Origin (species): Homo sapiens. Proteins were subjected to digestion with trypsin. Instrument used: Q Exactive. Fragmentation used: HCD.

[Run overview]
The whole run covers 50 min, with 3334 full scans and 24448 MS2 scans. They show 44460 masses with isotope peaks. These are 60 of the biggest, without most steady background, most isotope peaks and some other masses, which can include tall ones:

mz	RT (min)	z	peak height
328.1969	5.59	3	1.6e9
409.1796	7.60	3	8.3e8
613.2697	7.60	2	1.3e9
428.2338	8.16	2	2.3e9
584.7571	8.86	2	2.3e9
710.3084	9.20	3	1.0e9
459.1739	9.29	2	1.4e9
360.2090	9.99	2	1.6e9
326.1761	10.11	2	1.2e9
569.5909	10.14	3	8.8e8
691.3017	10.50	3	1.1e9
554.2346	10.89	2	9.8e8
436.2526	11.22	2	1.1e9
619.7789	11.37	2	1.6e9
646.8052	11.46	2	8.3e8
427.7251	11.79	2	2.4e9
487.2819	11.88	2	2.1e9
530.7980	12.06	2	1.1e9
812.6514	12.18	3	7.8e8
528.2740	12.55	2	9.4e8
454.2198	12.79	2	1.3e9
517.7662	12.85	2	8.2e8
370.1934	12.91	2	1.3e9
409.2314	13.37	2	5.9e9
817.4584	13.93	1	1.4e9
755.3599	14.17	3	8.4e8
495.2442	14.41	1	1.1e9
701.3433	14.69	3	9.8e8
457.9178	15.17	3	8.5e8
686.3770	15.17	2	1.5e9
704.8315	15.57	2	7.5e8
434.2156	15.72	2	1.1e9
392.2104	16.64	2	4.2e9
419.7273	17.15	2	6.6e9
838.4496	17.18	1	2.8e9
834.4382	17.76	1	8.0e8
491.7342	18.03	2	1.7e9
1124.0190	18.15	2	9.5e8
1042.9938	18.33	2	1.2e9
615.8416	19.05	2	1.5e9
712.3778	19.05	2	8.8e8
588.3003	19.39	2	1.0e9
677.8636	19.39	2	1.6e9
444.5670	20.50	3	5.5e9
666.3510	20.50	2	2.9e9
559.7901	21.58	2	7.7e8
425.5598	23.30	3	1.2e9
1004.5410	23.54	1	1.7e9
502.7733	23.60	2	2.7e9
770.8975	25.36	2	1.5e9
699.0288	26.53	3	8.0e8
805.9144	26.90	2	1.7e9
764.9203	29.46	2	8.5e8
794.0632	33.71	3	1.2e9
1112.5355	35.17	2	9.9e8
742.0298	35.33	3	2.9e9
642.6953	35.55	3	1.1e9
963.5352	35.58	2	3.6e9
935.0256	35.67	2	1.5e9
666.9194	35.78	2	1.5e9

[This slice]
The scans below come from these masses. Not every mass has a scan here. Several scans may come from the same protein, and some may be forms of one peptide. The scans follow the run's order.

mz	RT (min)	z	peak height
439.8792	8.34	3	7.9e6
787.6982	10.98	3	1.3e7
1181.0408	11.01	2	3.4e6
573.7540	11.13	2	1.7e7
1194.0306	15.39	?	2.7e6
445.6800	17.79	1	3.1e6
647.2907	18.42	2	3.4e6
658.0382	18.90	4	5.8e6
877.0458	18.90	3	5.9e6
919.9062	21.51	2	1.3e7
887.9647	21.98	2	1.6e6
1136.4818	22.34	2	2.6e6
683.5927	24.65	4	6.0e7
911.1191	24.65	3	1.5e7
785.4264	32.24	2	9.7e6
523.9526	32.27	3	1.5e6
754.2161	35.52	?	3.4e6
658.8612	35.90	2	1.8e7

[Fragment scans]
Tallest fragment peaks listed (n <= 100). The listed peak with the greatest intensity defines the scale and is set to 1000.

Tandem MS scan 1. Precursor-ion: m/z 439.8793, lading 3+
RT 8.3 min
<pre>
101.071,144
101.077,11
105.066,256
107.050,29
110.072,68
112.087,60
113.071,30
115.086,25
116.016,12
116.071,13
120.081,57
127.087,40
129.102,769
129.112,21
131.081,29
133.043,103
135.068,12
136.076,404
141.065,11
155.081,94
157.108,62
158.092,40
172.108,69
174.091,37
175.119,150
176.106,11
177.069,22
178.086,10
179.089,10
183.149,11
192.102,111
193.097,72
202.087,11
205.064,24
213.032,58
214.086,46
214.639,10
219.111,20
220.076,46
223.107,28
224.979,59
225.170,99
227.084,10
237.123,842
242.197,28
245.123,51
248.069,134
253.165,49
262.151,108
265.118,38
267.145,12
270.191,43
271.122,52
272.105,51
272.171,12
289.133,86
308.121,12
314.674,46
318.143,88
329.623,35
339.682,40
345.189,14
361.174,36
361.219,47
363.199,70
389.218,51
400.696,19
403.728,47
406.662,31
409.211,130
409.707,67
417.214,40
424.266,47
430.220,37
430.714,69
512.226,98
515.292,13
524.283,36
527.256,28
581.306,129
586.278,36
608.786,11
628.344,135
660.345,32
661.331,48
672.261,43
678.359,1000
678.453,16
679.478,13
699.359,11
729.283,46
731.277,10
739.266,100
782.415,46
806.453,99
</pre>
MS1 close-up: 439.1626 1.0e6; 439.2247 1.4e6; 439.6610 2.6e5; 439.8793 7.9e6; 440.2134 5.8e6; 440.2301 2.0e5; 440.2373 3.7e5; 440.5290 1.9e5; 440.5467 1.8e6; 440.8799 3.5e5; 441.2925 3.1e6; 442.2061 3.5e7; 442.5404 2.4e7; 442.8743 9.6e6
Putative peptide: TYSC[Carbamidomethyl]KPGYVSR
Conf.: 0.99
Peak assignments: 112.087: imm. R-NH3, 127.087: internal PG-CO, 129.112: imm. R, 133.043: imm. C(cam), 136.076: imm. Y, 155.081: internal PG, 157.108: y1-H2O, 158.092: y1-NH3, 172.108: y3-H2O(2+), 175.119: y1, 220.076: internal SC[Carbamidomethyl]-CO, 237.123: a2, 245.123: y2-NH3, 248.069: internal SC[Carbamidomethyl], 262.151: y2, 265.118: b2, 289.133: internal C[Carbamidomethyl]K, 318.143: internal PGY, 339.682: y6(2+), 361.219: y3, 403.728: y7(2+), 417.214: internal PGYV, 524.283: y4, 527.256: y9(2+), 581.306: y5, 660.345: y6-H2O, 661.331: y6-NH3, 678.359: y6, 806.453: y7

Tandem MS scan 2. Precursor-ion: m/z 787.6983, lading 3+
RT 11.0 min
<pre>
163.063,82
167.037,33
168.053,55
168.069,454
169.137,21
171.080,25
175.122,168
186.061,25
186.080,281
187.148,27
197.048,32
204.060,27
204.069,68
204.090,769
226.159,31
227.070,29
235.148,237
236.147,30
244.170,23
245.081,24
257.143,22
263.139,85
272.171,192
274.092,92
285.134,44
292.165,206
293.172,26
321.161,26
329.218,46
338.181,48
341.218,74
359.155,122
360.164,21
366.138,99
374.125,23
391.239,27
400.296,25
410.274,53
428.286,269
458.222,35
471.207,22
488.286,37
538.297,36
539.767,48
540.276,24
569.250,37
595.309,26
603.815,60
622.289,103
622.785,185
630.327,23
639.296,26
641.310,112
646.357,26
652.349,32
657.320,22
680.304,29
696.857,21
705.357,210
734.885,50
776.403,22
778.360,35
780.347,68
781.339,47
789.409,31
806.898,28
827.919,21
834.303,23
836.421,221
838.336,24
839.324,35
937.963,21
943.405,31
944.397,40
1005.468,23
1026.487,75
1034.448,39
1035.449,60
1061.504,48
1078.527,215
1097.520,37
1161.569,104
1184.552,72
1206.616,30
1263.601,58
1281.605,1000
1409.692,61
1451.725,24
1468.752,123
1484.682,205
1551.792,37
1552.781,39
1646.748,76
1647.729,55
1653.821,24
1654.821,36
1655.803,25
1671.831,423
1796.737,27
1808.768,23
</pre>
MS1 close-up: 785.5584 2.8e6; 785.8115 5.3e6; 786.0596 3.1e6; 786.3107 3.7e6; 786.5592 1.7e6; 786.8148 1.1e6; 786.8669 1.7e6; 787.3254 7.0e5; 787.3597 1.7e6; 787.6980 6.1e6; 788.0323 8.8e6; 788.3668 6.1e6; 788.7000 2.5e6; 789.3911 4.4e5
Putative peptide: VYKPSAGNNSLYR plus an N-glycan near 892 Da; its composition is open
Conf.: 0.90
Peak assignments: 168.069: ox HexNAc-2H2O, 175.122: y1, 186.080: ox HexNAc-H2O, 204.090: ox HexNAc, 235.148: a2, 263.139: b2, 292.165: internal YK, 321.161: y2-NH3, 338.181: y2, 366.138: ox HexHexNAc, 391.239: b3, 488.286: b4, 538.297: y4, 539.767: y10(2+), 595.309: y11-NH3(2+), 603.815: y11(2+), 646.357: b6, 652.349: y5, 734.885: Y0(2+), 836.421: Y1(2+), 937.963: Y2(2+), 1061.504: y10-NH3, 1078.527: y10, 1206.616: y11, 1468.752: Y0, 1671.831: Y1

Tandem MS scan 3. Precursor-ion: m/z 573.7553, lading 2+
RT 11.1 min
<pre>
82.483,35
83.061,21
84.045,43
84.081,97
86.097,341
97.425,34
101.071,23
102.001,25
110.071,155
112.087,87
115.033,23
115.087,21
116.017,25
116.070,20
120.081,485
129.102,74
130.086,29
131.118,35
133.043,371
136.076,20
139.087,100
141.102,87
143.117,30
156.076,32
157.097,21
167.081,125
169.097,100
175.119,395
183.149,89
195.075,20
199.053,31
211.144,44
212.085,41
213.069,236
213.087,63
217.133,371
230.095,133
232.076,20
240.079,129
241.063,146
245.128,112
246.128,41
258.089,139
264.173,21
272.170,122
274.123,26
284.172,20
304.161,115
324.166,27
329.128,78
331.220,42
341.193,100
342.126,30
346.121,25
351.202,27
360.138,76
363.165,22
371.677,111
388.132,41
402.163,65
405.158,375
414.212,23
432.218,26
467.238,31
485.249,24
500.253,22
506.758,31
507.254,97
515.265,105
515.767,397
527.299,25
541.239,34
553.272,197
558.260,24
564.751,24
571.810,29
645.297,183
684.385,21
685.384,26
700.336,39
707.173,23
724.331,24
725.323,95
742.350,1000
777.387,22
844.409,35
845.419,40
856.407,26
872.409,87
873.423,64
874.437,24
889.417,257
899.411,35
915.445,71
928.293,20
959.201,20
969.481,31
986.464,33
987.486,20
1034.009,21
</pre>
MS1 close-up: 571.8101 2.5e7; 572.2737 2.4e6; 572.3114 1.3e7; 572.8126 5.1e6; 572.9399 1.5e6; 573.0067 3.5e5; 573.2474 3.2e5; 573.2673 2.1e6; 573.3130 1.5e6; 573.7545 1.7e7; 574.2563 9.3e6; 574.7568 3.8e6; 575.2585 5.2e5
Putative peptide: C[Carbamidomethyl]PFPSRPDNG
Conf.: 0.99
Peak assignments: 112.087: imm. R-NH3, 120.081: imm. F, 133.043: a1, 230.095: a2, 240.079: b2-H2O, 258.089: b2, 341.193: internal PSR, 363.165: y7-NH3(2+), 371.677: y7(2+), 402.163: y4, 405.158: b3, 541.239: y5-NH3, 553.272: internal PSRPD, 558.260: y5, 564.751: precursor-H2O(2+), 645.297: y6, 724.331: y7-H2O, 725.323: y7-NH3, 742.350: y7, 889.417: y8, 986.464: y9

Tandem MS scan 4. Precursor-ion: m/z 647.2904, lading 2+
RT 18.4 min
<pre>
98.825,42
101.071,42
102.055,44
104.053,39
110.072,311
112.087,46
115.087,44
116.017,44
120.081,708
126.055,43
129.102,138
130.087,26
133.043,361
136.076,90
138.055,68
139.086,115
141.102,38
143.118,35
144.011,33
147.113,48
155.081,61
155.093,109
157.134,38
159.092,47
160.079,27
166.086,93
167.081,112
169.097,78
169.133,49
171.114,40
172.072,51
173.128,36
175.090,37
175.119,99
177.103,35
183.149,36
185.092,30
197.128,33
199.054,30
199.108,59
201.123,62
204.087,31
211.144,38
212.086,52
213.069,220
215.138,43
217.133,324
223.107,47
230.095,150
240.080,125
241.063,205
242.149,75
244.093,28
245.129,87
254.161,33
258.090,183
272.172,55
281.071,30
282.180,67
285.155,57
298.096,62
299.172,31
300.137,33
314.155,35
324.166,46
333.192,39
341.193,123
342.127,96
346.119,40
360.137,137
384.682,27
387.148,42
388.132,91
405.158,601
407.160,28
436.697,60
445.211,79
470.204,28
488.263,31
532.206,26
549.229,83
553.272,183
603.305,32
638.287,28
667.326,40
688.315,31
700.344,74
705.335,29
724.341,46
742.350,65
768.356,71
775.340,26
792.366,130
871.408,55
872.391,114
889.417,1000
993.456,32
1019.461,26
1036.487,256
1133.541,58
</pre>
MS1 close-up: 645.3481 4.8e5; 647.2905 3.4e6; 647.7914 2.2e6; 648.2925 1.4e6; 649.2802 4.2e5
Against scan 3, this peptide measures about 147.07 Da heavier. Shared peaks include scan 3's b2 and b3. Shifted by that mass, divided by the ion's charge: scan 3's y4 to 549.229 (y5 here), y5 to 705.335 (y6 here), y6 to 792.366 (y7 here), y7 to 889.417 (y8 here), y7(2+) to 445.211 (y8(2+) here).
Putative peptide: C[Carbamidomethyl]PFPSRPDNGF
Conf.: 0.99
Peak assignments: 112.087: imm. R-NH3, 120.081: imm. F, 133.043: a1, 166.086: y1, 167.081: internal PS-H2O, 172.072: internal NG, 185.092: internal PS, 217.133: internal PF-CO, 223.107: y2, 230.095: a2, 240.080: b2-H2O, 245.129: internal PF, 254.161: internal RP, 258.090: b2, 341.193: internal PSR, 387.148: b3-H2O, 405.158: b3, 436.697: y8-NH3(2+), 445.211: y8(2+), 488.263: internal FPSR, 532.206: y5-NH3, 549.229: y5, 553.272: internal PSRPD, 638.287: precursor-H2O(2+), 705.335: y6, 775.340: y7-NH3, 792.366: y7, 871.408: y8-H2O, 872.391: y8-NH3, 889.417: y8, 1019.461: y9-NH3, 1036.487: y9, 1133.541: y10

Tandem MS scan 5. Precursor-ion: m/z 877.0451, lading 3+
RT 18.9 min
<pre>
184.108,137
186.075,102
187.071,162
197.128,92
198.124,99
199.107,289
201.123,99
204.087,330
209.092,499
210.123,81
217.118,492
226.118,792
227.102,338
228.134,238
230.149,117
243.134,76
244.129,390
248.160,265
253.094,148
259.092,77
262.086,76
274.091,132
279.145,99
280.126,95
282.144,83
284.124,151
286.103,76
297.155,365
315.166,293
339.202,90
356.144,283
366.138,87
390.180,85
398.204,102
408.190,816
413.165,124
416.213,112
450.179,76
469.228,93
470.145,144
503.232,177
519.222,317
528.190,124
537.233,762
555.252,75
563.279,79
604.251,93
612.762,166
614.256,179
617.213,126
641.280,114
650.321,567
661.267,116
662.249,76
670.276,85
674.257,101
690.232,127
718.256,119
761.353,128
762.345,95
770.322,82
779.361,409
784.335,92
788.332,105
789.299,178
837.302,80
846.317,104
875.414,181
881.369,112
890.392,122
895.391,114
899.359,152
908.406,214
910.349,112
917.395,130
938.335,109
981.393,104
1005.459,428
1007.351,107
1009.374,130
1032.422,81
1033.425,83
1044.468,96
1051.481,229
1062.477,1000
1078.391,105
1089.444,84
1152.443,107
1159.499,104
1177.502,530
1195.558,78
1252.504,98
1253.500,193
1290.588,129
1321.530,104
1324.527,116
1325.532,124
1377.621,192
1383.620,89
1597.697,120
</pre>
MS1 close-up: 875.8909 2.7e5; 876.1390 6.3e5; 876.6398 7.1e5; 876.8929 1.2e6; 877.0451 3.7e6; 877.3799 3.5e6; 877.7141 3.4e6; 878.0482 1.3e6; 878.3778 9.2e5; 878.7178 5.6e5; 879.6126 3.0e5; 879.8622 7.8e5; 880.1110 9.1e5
Putative peptide: DKATFGC[Carbamidomethyl]HDGYSLDGPEEIEC[Carbamidomethyl]TK
Conf.: 0.99
Peak assignments: 201.123: internal SL, 226.118: b2-H2O, 227.102: b2-NH3, 230.149: y2-H2O, 243.134: internal EI, 244.129: b2, 248.160: y2, 253.094: internal HD, 259.092: internal EE, 262.086: internal C[Carbamidomethyl]T, 282.144: b5(2+), 284.124: internal GPE, 297.155: b3-H2O, 315.166: b3, 356.144: internal PEE, 390.180: y6(2+), 398.204: b4-H2O, 408.190: y3, 413.165: internal GPEE, 416.213: b4, 469.228: internal PEEI, 470.145: internal GC[Carbamidomethyl]HD, 503.232: y8(2+), 519.222: y4-H2O, 537.233: y4, 563.279: b5, 650.321: y5, 661.267: b12-H2O(2+), 670.276: b12(2+), 761.353: y6-H2O, 779.361: y6, 784.335: b14(2+), 890.392: y7-H2O, 908.406: y7, 917.395: b8, 981.393: b18-H2O(2+), 1005.459: y8, 1032.422: b9, 1033.425: b9 13C, 1044.468: y9-H2O, 1062.477: y9, 1089.444: b10, 1159.499: y10-H2O, 1177.502: y10, 1252.504: b11, 1290.588: y11, 1321.530: b12-H2O, 1377.621: y12, 1597.697: y14

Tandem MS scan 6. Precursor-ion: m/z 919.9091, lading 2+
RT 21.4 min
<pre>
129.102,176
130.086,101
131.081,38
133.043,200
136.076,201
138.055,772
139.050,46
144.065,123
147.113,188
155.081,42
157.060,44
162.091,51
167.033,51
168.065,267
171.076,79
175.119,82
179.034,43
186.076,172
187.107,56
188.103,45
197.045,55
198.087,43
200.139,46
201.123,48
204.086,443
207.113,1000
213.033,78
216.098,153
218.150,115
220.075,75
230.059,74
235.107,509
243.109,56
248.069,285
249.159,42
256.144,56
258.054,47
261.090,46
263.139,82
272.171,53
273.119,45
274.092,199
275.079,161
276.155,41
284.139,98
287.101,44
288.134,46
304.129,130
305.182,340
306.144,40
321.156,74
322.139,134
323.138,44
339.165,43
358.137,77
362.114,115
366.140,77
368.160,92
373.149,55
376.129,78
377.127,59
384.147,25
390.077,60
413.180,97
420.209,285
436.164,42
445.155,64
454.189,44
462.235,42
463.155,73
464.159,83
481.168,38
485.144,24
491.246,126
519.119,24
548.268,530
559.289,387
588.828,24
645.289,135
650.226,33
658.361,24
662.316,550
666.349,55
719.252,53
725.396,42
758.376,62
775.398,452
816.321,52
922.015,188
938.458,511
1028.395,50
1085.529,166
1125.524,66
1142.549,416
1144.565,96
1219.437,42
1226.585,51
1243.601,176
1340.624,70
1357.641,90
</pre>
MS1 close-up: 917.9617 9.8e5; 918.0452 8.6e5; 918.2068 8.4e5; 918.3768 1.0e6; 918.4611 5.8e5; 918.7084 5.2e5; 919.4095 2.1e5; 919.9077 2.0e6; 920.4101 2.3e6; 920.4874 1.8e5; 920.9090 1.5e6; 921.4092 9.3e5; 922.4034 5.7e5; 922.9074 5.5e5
Putative peptide: SFSC[Carbamidomethyl]NTGFYLNGADSAK
Conf.: 0.99
Peak assignments: 129.102: y1-H2O, 130.086: y1-NH3, 133.043: imm. C(cam), 136.076: imm. Y, 147.113: y1, 188.103: internal NT-CO, 198.087: internal NT-H2O, 200.139: y2-H2O, 201.123: y2-NH3, 207.113: a2, 216.098: internal NT, 218.150: y2, 220.075: internal SC[Carbamidomethyl]-CO, 230.059: internal SC[Carbamidomethyl]-H2O, 235.107: b2, 243.109: internal NGA, 248.069: internal SC[Carbamidomethyl], 273.119: internal NTG, 275.079: internal C[Carbamidomethyl]N, 288.134: internal TGF-H2O, 304.129: b3-H2O, 305.182: y3, 306.144: internal TGF, 322.139: b3, 358.137: internal NGAD, 362.114: internal SC[Carbamidomethyl]N, 368.160: internal GFY, 376.129: internal C[Carbamidomethyl]NT, 420.209: y4, 464.159: b4-H2O, 491.246: y5, 548.268: y6, 645.289: y7-NH3, 662.316: y7, 758.376: y8-NH3, 775.398: y8, 938.458: y9, 1085.529: y10, 1125.524: y11-NH3, 1142.549: y11, 1243.601: y12, 1340.624: y13-NH3, 1357.641: y13

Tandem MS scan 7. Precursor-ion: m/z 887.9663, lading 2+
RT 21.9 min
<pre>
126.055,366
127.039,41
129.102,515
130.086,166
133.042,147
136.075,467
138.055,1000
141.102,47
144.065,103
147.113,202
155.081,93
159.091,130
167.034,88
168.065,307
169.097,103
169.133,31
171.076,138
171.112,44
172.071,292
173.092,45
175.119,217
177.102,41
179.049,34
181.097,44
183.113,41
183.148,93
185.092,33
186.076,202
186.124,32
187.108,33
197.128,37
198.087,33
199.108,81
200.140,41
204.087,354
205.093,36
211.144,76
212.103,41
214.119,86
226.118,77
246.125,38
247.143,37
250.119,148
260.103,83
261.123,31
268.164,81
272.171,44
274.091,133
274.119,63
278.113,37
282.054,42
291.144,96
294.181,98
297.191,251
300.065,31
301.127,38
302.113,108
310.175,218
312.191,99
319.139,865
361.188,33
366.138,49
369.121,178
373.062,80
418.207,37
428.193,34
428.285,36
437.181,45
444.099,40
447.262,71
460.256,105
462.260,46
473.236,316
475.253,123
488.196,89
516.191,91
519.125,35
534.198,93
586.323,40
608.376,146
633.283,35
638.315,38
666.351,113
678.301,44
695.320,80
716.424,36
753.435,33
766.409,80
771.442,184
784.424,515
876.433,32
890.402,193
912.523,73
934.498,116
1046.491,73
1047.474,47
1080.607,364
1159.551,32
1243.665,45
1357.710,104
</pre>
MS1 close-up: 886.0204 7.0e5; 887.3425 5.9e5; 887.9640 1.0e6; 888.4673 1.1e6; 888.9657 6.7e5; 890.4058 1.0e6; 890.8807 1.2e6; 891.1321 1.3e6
Putative peptide: NGFVNYPAKPTLYYK
Conf.: 0.99
Peak assignments: 129.102: y1-H2O, 130.086: y1-NH3, 136.075: imm. Y, 147.113: y1, 172.071: b2, 291.144: a3, 294.181: internal PTL-H2O, 297.191: internal PAK, 301.127: b3-H2O, 302.113: b3-NH3, 310.175: y2, 312.191: internal PTL, 319.139: b3, 361.188: internal FVN, 418.207: b4, 460.256: internal YPAK, 473.236: y3, 475.253: internal PTLY, 586.323: y4, 608.376: internal PAKPTL, 638.315: internal PTLYY, 695.320: b6, 766.409: y6-H2O, 784.424: y6, 912.523: y7, 1080.607: y9, 1243.665: y10, 1357.710: y11

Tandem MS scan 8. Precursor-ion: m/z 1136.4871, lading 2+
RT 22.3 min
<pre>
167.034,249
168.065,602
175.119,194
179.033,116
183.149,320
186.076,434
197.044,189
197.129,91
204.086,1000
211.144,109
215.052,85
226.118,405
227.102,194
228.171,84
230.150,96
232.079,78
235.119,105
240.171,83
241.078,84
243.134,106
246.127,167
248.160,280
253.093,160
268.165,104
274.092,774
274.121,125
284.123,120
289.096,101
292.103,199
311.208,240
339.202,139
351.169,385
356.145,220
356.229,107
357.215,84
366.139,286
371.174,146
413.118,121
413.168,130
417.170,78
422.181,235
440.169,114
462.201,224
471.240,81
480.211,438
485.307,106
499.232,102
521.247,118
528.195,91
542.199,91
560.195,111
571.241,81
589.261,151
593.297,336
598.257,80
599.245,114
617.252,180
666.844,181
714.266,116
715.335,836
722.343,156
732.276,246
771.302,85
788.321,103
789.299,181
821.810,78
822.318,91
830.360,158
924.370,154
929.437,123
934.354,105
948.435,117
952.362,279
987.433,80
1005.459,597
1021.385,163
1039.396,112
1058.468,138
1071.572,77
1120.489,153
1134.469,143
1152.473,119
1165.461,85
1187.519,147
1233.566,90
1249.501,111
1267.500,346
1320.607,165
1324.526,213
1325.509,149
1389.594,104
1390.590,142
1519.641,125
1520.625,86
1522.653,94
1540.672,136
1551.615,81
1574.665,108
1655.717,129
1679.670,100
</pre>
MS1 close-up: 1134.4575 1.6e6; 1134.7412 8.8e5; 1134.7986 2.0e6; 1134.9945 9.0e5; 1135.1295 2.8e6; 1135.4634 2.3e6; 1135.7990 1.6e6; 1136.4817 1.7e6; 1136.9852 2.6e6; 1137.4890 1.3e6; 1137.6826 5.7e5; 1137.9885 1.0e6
Putative peptide: ATFGCHDGYSLDGPEEIECTK
Conf.: 0.99
Peak assignments: 230.150: y2-H2O, 248.160: y2, 284.123: internal GPE, 351.169: y3, 356.145: internal PEE, 413.168: internal GPEE, 462.201: y4-H2O, 480.211: y4, 593.297: y5, 599.245: b6-H2O, 617.252: b6, 714.266: b7-H2O, 722.343: y6, 732.276: b7, 771.302: b8-H2O, 789.299: b8, 924.370: a9, 934.354: b9-H2O, 948.435: y8, 952.362: b9, 987.433: y9-H2O, 1005.459: y9, 1021.385: b10-H2O, 1039.396: b10, 1120.489: y10, 1134.469: b11-H2O, 1152.473: b11, 1233.566: y11, 1249.501: b12-H2O, 1267.500: b12, 1320.607: y12, 1324.526: b13, 1522.653: y14-H2O, 1540.672: y14, 1655.717: y15, 1679.670: b16

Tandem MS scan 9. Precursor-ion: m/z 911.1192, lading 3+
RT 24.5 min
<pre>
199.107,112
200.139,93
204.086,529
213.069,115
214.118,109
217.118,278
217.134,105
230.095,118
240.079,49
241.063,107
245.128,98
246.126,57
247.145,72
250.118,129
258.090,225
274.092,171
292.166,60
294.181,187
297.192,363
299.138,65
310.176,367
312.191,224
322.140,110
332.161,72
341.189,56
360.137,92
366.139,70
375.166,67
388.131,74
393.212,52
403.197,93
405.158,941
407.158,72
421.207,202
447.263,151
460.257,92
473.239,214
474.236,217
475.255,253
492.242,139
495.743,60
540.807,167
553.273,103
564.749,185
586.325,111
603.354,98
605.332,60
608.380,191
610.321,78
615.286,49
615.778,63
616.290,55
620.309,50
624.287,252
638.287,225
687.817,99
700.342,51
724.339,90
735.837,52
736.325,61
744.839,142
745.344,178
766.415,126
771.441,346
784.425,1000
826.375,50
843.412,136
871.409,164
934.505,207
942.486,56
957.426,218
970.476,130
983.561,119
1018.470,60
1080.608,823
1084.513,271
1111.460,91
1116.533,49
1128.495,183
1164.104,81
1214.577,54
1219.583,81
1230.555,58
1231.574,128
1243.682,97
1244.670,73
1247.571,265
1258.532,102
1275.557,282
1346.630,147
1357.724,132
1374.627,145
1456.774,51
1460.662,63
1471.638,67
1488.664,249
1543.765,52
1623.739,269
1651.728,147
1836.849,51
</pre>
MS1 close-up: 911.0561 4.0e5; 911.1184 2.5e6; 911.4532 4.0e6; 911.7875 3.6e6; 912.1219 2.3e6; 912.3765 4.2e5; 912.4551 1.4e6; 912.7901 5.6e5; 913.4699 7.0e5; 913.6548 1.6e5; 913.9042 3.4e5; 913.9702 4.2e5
Relative to scan 7, the neutral mass is about 956.42 Da heavier. Shared peaks include scan 7's y2, y3, y4, y6, y9, y10 and y11. Shifted by that mass: that scan's b2 to 1128.495 (b10 here), b3 to 1275.557 (b11 here), b4 to 1374.627 (b12 here), b6 to 1651.728 (b14 here).
Putative peptide: C[Carbamidomethyl]PFPSRPDNGFVNYPAKPTLYYK
Conf.: 0.99
Peak assignments: 199.107: internal PT, 200.139: internal AK, 214.118: internal VN, 217.134: internal PF-CO, 230.095: a2, 240.079: b2-H2O, 245.128: internal PF, 247.145: internal FV, 258.090: b2, 292.166: y2-H2O, 294.181: internal PTL-H2O, 297.192: internal PAK, 310.176: y2, 312.191: internal PTL, 332.161: internal FPS, 375.166: internal NYP, 405.158: b3, 460.257: internal YPAK, 473.239: y3, 474.236: internal VNYP, 475.255: internal PTLY, 540.807: y9(2+), 553.273: internal PSRPD, 564.749: b10(2+), 586.325: y4, 608.380: internal PAKPTL, 638.287: b11(2+), 687.817: b12(2+), 735.837: b13-H2O(2+), 736.325: b13-NH3(2+), 744.839: b13(2+), 745.344: b6, 766.415: y6-H2O, 784.425: y6, 826.375: b14(2+), 957.426: b8, 983.561: y8, 1080.608: y9, 1111.460: b10-NH3, 1128.495: b10, 1164.104: y20(2+), 1243.682: y10, 1247.571: a11, 1258.532: b11-NH3, 1275.557: b11, 1346.630: a12, 1357.724: y11, 1374.627: b12, 1456.774: y12, 1471.638: b13-NH3, 1488.664: b13, 1623.739: a14, 1651.728: b14

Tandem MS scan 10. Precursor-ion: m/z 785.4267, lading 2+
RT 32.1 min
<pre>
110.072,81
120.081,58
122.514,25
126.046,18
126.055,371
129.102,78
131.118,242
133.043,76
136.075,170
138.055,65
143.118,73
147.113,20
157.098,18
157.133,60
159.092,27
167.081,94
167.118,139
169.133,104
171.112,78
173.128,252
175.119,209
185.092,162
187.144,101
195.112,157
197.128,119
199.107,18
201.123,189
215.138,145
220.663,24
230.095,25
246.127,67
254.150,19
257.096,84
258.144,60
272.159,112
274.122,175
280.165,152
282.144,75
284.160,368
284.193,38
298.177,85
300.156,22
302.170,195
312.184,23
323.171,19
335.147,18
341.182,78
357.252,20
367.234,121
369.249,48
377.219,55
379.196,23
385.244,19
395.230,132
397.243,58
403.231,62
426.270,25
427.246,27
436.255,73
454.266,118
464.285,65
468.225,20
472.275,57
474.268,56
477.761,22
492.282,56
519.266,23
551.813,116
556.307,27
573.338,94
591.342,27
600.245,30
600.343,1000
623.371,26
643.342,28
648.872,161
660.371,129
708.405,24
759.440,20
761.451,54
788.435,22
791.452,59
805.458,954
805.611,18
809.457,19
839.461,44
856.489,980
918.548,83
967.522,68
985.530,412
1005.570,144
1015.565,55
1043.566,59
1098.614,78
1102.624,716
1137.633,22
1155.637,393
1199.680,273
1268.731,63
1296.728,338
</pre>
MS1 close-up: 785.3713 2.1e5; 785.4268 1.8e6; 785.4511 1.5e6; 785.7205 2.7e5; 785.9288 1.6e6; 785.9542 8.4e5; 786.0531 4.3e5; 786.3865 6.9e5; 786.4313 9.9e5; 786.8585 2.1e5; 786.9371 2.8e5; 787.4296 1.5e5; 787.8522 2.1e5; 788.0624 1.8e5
Putative peptide: IC[Carbamidomethyl]PPPSIPTFATLR
Conf.: 0.99
Peak assignments: 120.081: imm. F, 133.043: imm. C(cam), 175.119: y1, 246.127: a2, 274.122: b2, 280.165: internal PSI-H2O, 282.144: internal PPS, 298.177: internal PSI, 379.196: internal PPPS, 395.230: internal PPSI, 403.231: y7(2+), 468.225: b4, 492.282: internal PPPSI, 551.813: y10(2+), 591.342: y11-H2O(2+), 600.343: y11(2+), 643.342: internal PSIPTF, 648.872: y12(2+), 708.405: y6, 788.435: y7-NH3, 805.458: y7, 918.548: y8, 1005.570: y9, 1102.624: y10, 1199.680: y11, 1296.728: y12

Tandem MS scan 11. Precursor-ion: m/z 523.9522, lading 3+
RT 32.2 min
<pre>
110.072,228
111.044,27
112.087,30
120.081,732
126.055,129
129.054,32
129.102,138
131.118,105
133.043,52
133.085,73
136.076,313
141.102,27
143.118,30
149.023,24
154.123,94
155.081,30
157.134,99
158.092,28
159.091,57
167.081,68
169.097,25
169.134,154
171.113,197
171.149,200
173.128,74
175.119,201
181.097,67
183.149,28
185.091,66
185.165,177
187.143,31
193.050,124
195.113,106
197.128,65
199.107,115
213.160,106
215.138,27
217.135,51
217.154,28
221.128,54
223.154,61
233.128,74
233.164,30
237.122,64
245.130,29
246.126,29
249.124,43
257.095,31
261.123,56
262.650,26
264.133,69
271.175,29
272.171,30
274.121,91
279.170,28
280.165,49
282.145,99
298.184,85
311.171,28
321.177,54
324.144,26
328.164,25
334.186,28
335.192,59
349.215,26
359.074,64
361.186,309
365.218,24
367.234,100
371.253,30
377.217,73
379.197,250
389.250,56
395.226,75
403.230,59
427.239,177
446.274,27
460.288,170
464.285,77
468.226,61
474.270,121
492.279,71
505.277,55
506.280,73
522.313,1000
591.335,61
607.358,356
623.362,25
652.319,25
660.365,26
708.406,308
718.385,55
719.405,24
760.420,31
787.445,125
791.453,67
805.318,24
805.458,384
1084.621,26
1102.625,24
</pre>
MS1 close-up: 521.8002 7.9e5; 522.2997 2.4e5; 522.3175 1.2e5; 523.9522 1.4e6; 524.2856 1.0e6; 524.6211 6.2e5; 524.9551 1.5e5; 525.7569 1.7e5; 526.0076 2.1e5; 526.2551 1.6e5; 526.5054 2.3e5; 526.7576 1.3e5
Same neutral mass as scan 10, at another charge and at about the same time. Shared peaks include scan 10's b2, b4, y1, y6, y7, y7(2+) and y10.
Putative peptide: IC[Carbamidomethyl]PPPSIPTFATLR
Conf.: 0.99
Peak assignments: 112.087: imm. R-NH3, 120.081: imm. F, 133.043: imm. C(cam), 158.092: y1-NH3, 175.119: y1, 246.126: a2, 264.133: internal PPS-H2O, 271.175: y2-NH3, 274.121: b2, 282.145: internal PPS, 379.197: internal PPPS, 389.250: y3, 395.226: internal PPSI, 403.230: y7(2+), 460.288: y4, 468.226: b4, 492.279: internal PPPSI, 591.335: y11-H2O(2+), 607.358: y5, 652.319: b6, 708.406: y6, 787.445: y7-H2O, 805.458: y7, 1084.621: y10-H2O, 1102.625: y10

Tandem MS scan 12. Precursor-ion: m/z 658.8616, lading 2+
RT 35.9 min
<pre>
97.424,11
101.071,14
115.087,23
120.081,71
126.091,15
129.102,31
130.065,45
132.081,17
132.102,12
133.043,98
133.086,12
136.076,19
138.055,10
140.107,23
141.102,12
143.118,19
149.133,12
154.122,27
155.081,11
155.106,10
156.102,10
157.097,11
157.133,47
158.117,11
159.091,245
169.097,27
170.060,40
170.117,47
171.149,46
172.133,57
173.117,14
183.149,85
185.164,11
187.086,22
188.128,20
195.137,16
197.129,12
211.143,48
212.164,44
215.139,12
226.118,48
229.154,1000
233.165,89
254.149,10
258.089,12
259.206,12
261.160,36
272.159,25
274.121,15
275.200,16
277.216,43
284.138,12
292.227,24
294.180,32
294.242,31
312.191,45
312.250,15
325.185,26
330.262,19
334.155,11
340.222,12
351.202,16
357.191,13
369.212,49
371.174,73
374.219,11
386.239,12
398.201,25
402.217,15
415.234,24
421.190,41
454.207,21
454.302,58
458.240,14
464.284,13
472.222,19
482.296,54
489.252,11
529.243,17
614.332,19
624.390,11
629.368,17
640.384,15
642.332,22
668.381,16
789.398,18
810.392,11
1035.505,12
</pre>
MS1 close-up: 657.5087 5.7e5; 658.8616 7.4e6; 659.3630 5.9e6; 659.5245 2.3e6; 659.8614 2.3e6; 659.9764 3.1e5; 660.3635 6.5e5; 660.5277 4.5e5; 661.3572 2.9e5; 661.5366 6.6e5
Putative peptide: FIC[Carbamidomethyl]PLTGLWPI
Conf.: 0.99
Peak assignments: 120.081: imm. F, 132.102: y1, 133.043: imm. C(cam), 159.091: imm. W, 197.129: internal LT-H2O, 211.143: y2-H2O, 215.139: internal LT, 229.154: y2, 233.165: a2, 254.149: internal LTG-H2O, 258.089: internal C[Carbamidomethyl]P, 261.160: b2, 272.159: internal LTG, 274.121: internal IC[Carbamidomethyl], 284.138: internal WP, 294.180: internal PLT-H2O, 312.191: internal PLT, 357.191: internal GLW, 369.212: internal PLTG, 371.174: internal IC[Carbamidomethyl]P, 415.234: y3, 421.190: b3, 458.240: internal TGLW, 472.222: internal C[Carbamidomethyl]PLT, 482.296: internal PLTGL, 668.381: y6-H2O, 789.398: b7

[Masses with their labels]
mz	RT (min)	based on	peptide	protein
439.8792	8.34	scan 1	TYSC[Carbamidomethyl]KPGYVSR	APOH
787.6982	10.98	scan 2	VYKPSAGNNSLYR, glycosylated (about 892 Da of glycan, composition uncertain)	APOH
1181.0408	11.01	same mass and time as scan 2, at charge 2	VYKPSAGNNSLYR, glycosylated (about 892 Da of glycan, composition uncertain)	APOH
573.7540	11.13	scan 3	C[Carbamidomethyl]PFPSRPDNG	APOH
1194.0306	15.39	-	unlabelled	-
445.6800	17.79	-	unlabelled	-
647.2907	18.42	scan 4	C[Carbamidomethyl]PFPSRPDNGF	APOH
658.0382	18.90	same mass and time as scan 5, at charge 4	DKATFGC[Carbamidomethyl]HDGYSLDGPEEIEC[Carbamidomethyl]TK	APOH
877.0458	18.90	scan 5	DKATFGC[Carbamidomethyl]HDGYSLDGPEEIEC[Carbamidomethyl]TK	APOH
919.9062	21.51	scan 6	SFSC[Carbamidomethyl]NTGFYLNGADSAK	APOH
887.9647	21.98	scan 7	NGFVNYPAKPTLYYK	APOH
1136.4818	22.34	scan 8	ATFGCHDGYSLDGPEEIECTK	APOH
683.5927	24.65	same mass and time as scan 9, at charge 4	C[Carbamidomethyl]PFPSRPDNGFVNYPAKPTLYYK	APOH
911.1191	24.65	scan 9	C[Carbamidomethyl]PFPSRPDNGFVNYPAKPTLYYK	APOH
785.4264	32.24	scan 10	IC[Carbamidomethyl]PPPSIPTFATLR	APOH
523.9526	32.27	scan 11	IC[Carbamidomethyl]PPPSIPTFATLR	APOH
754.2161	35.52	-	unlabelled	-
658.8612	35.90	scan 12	FIC[Carbamidomethyl]PLTGLWPI	APOH

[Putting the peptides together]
- Scans 1, 2, 3, 4, 5, 6, 7, 8, 9, 10, 11 and 12: 11 peptides of Beta-2-glycoprotein 1 (APOH, P02749). These scans cover residues 48-58, 64-74, 107-123, 141-167 and 205-250 of its 345 residues.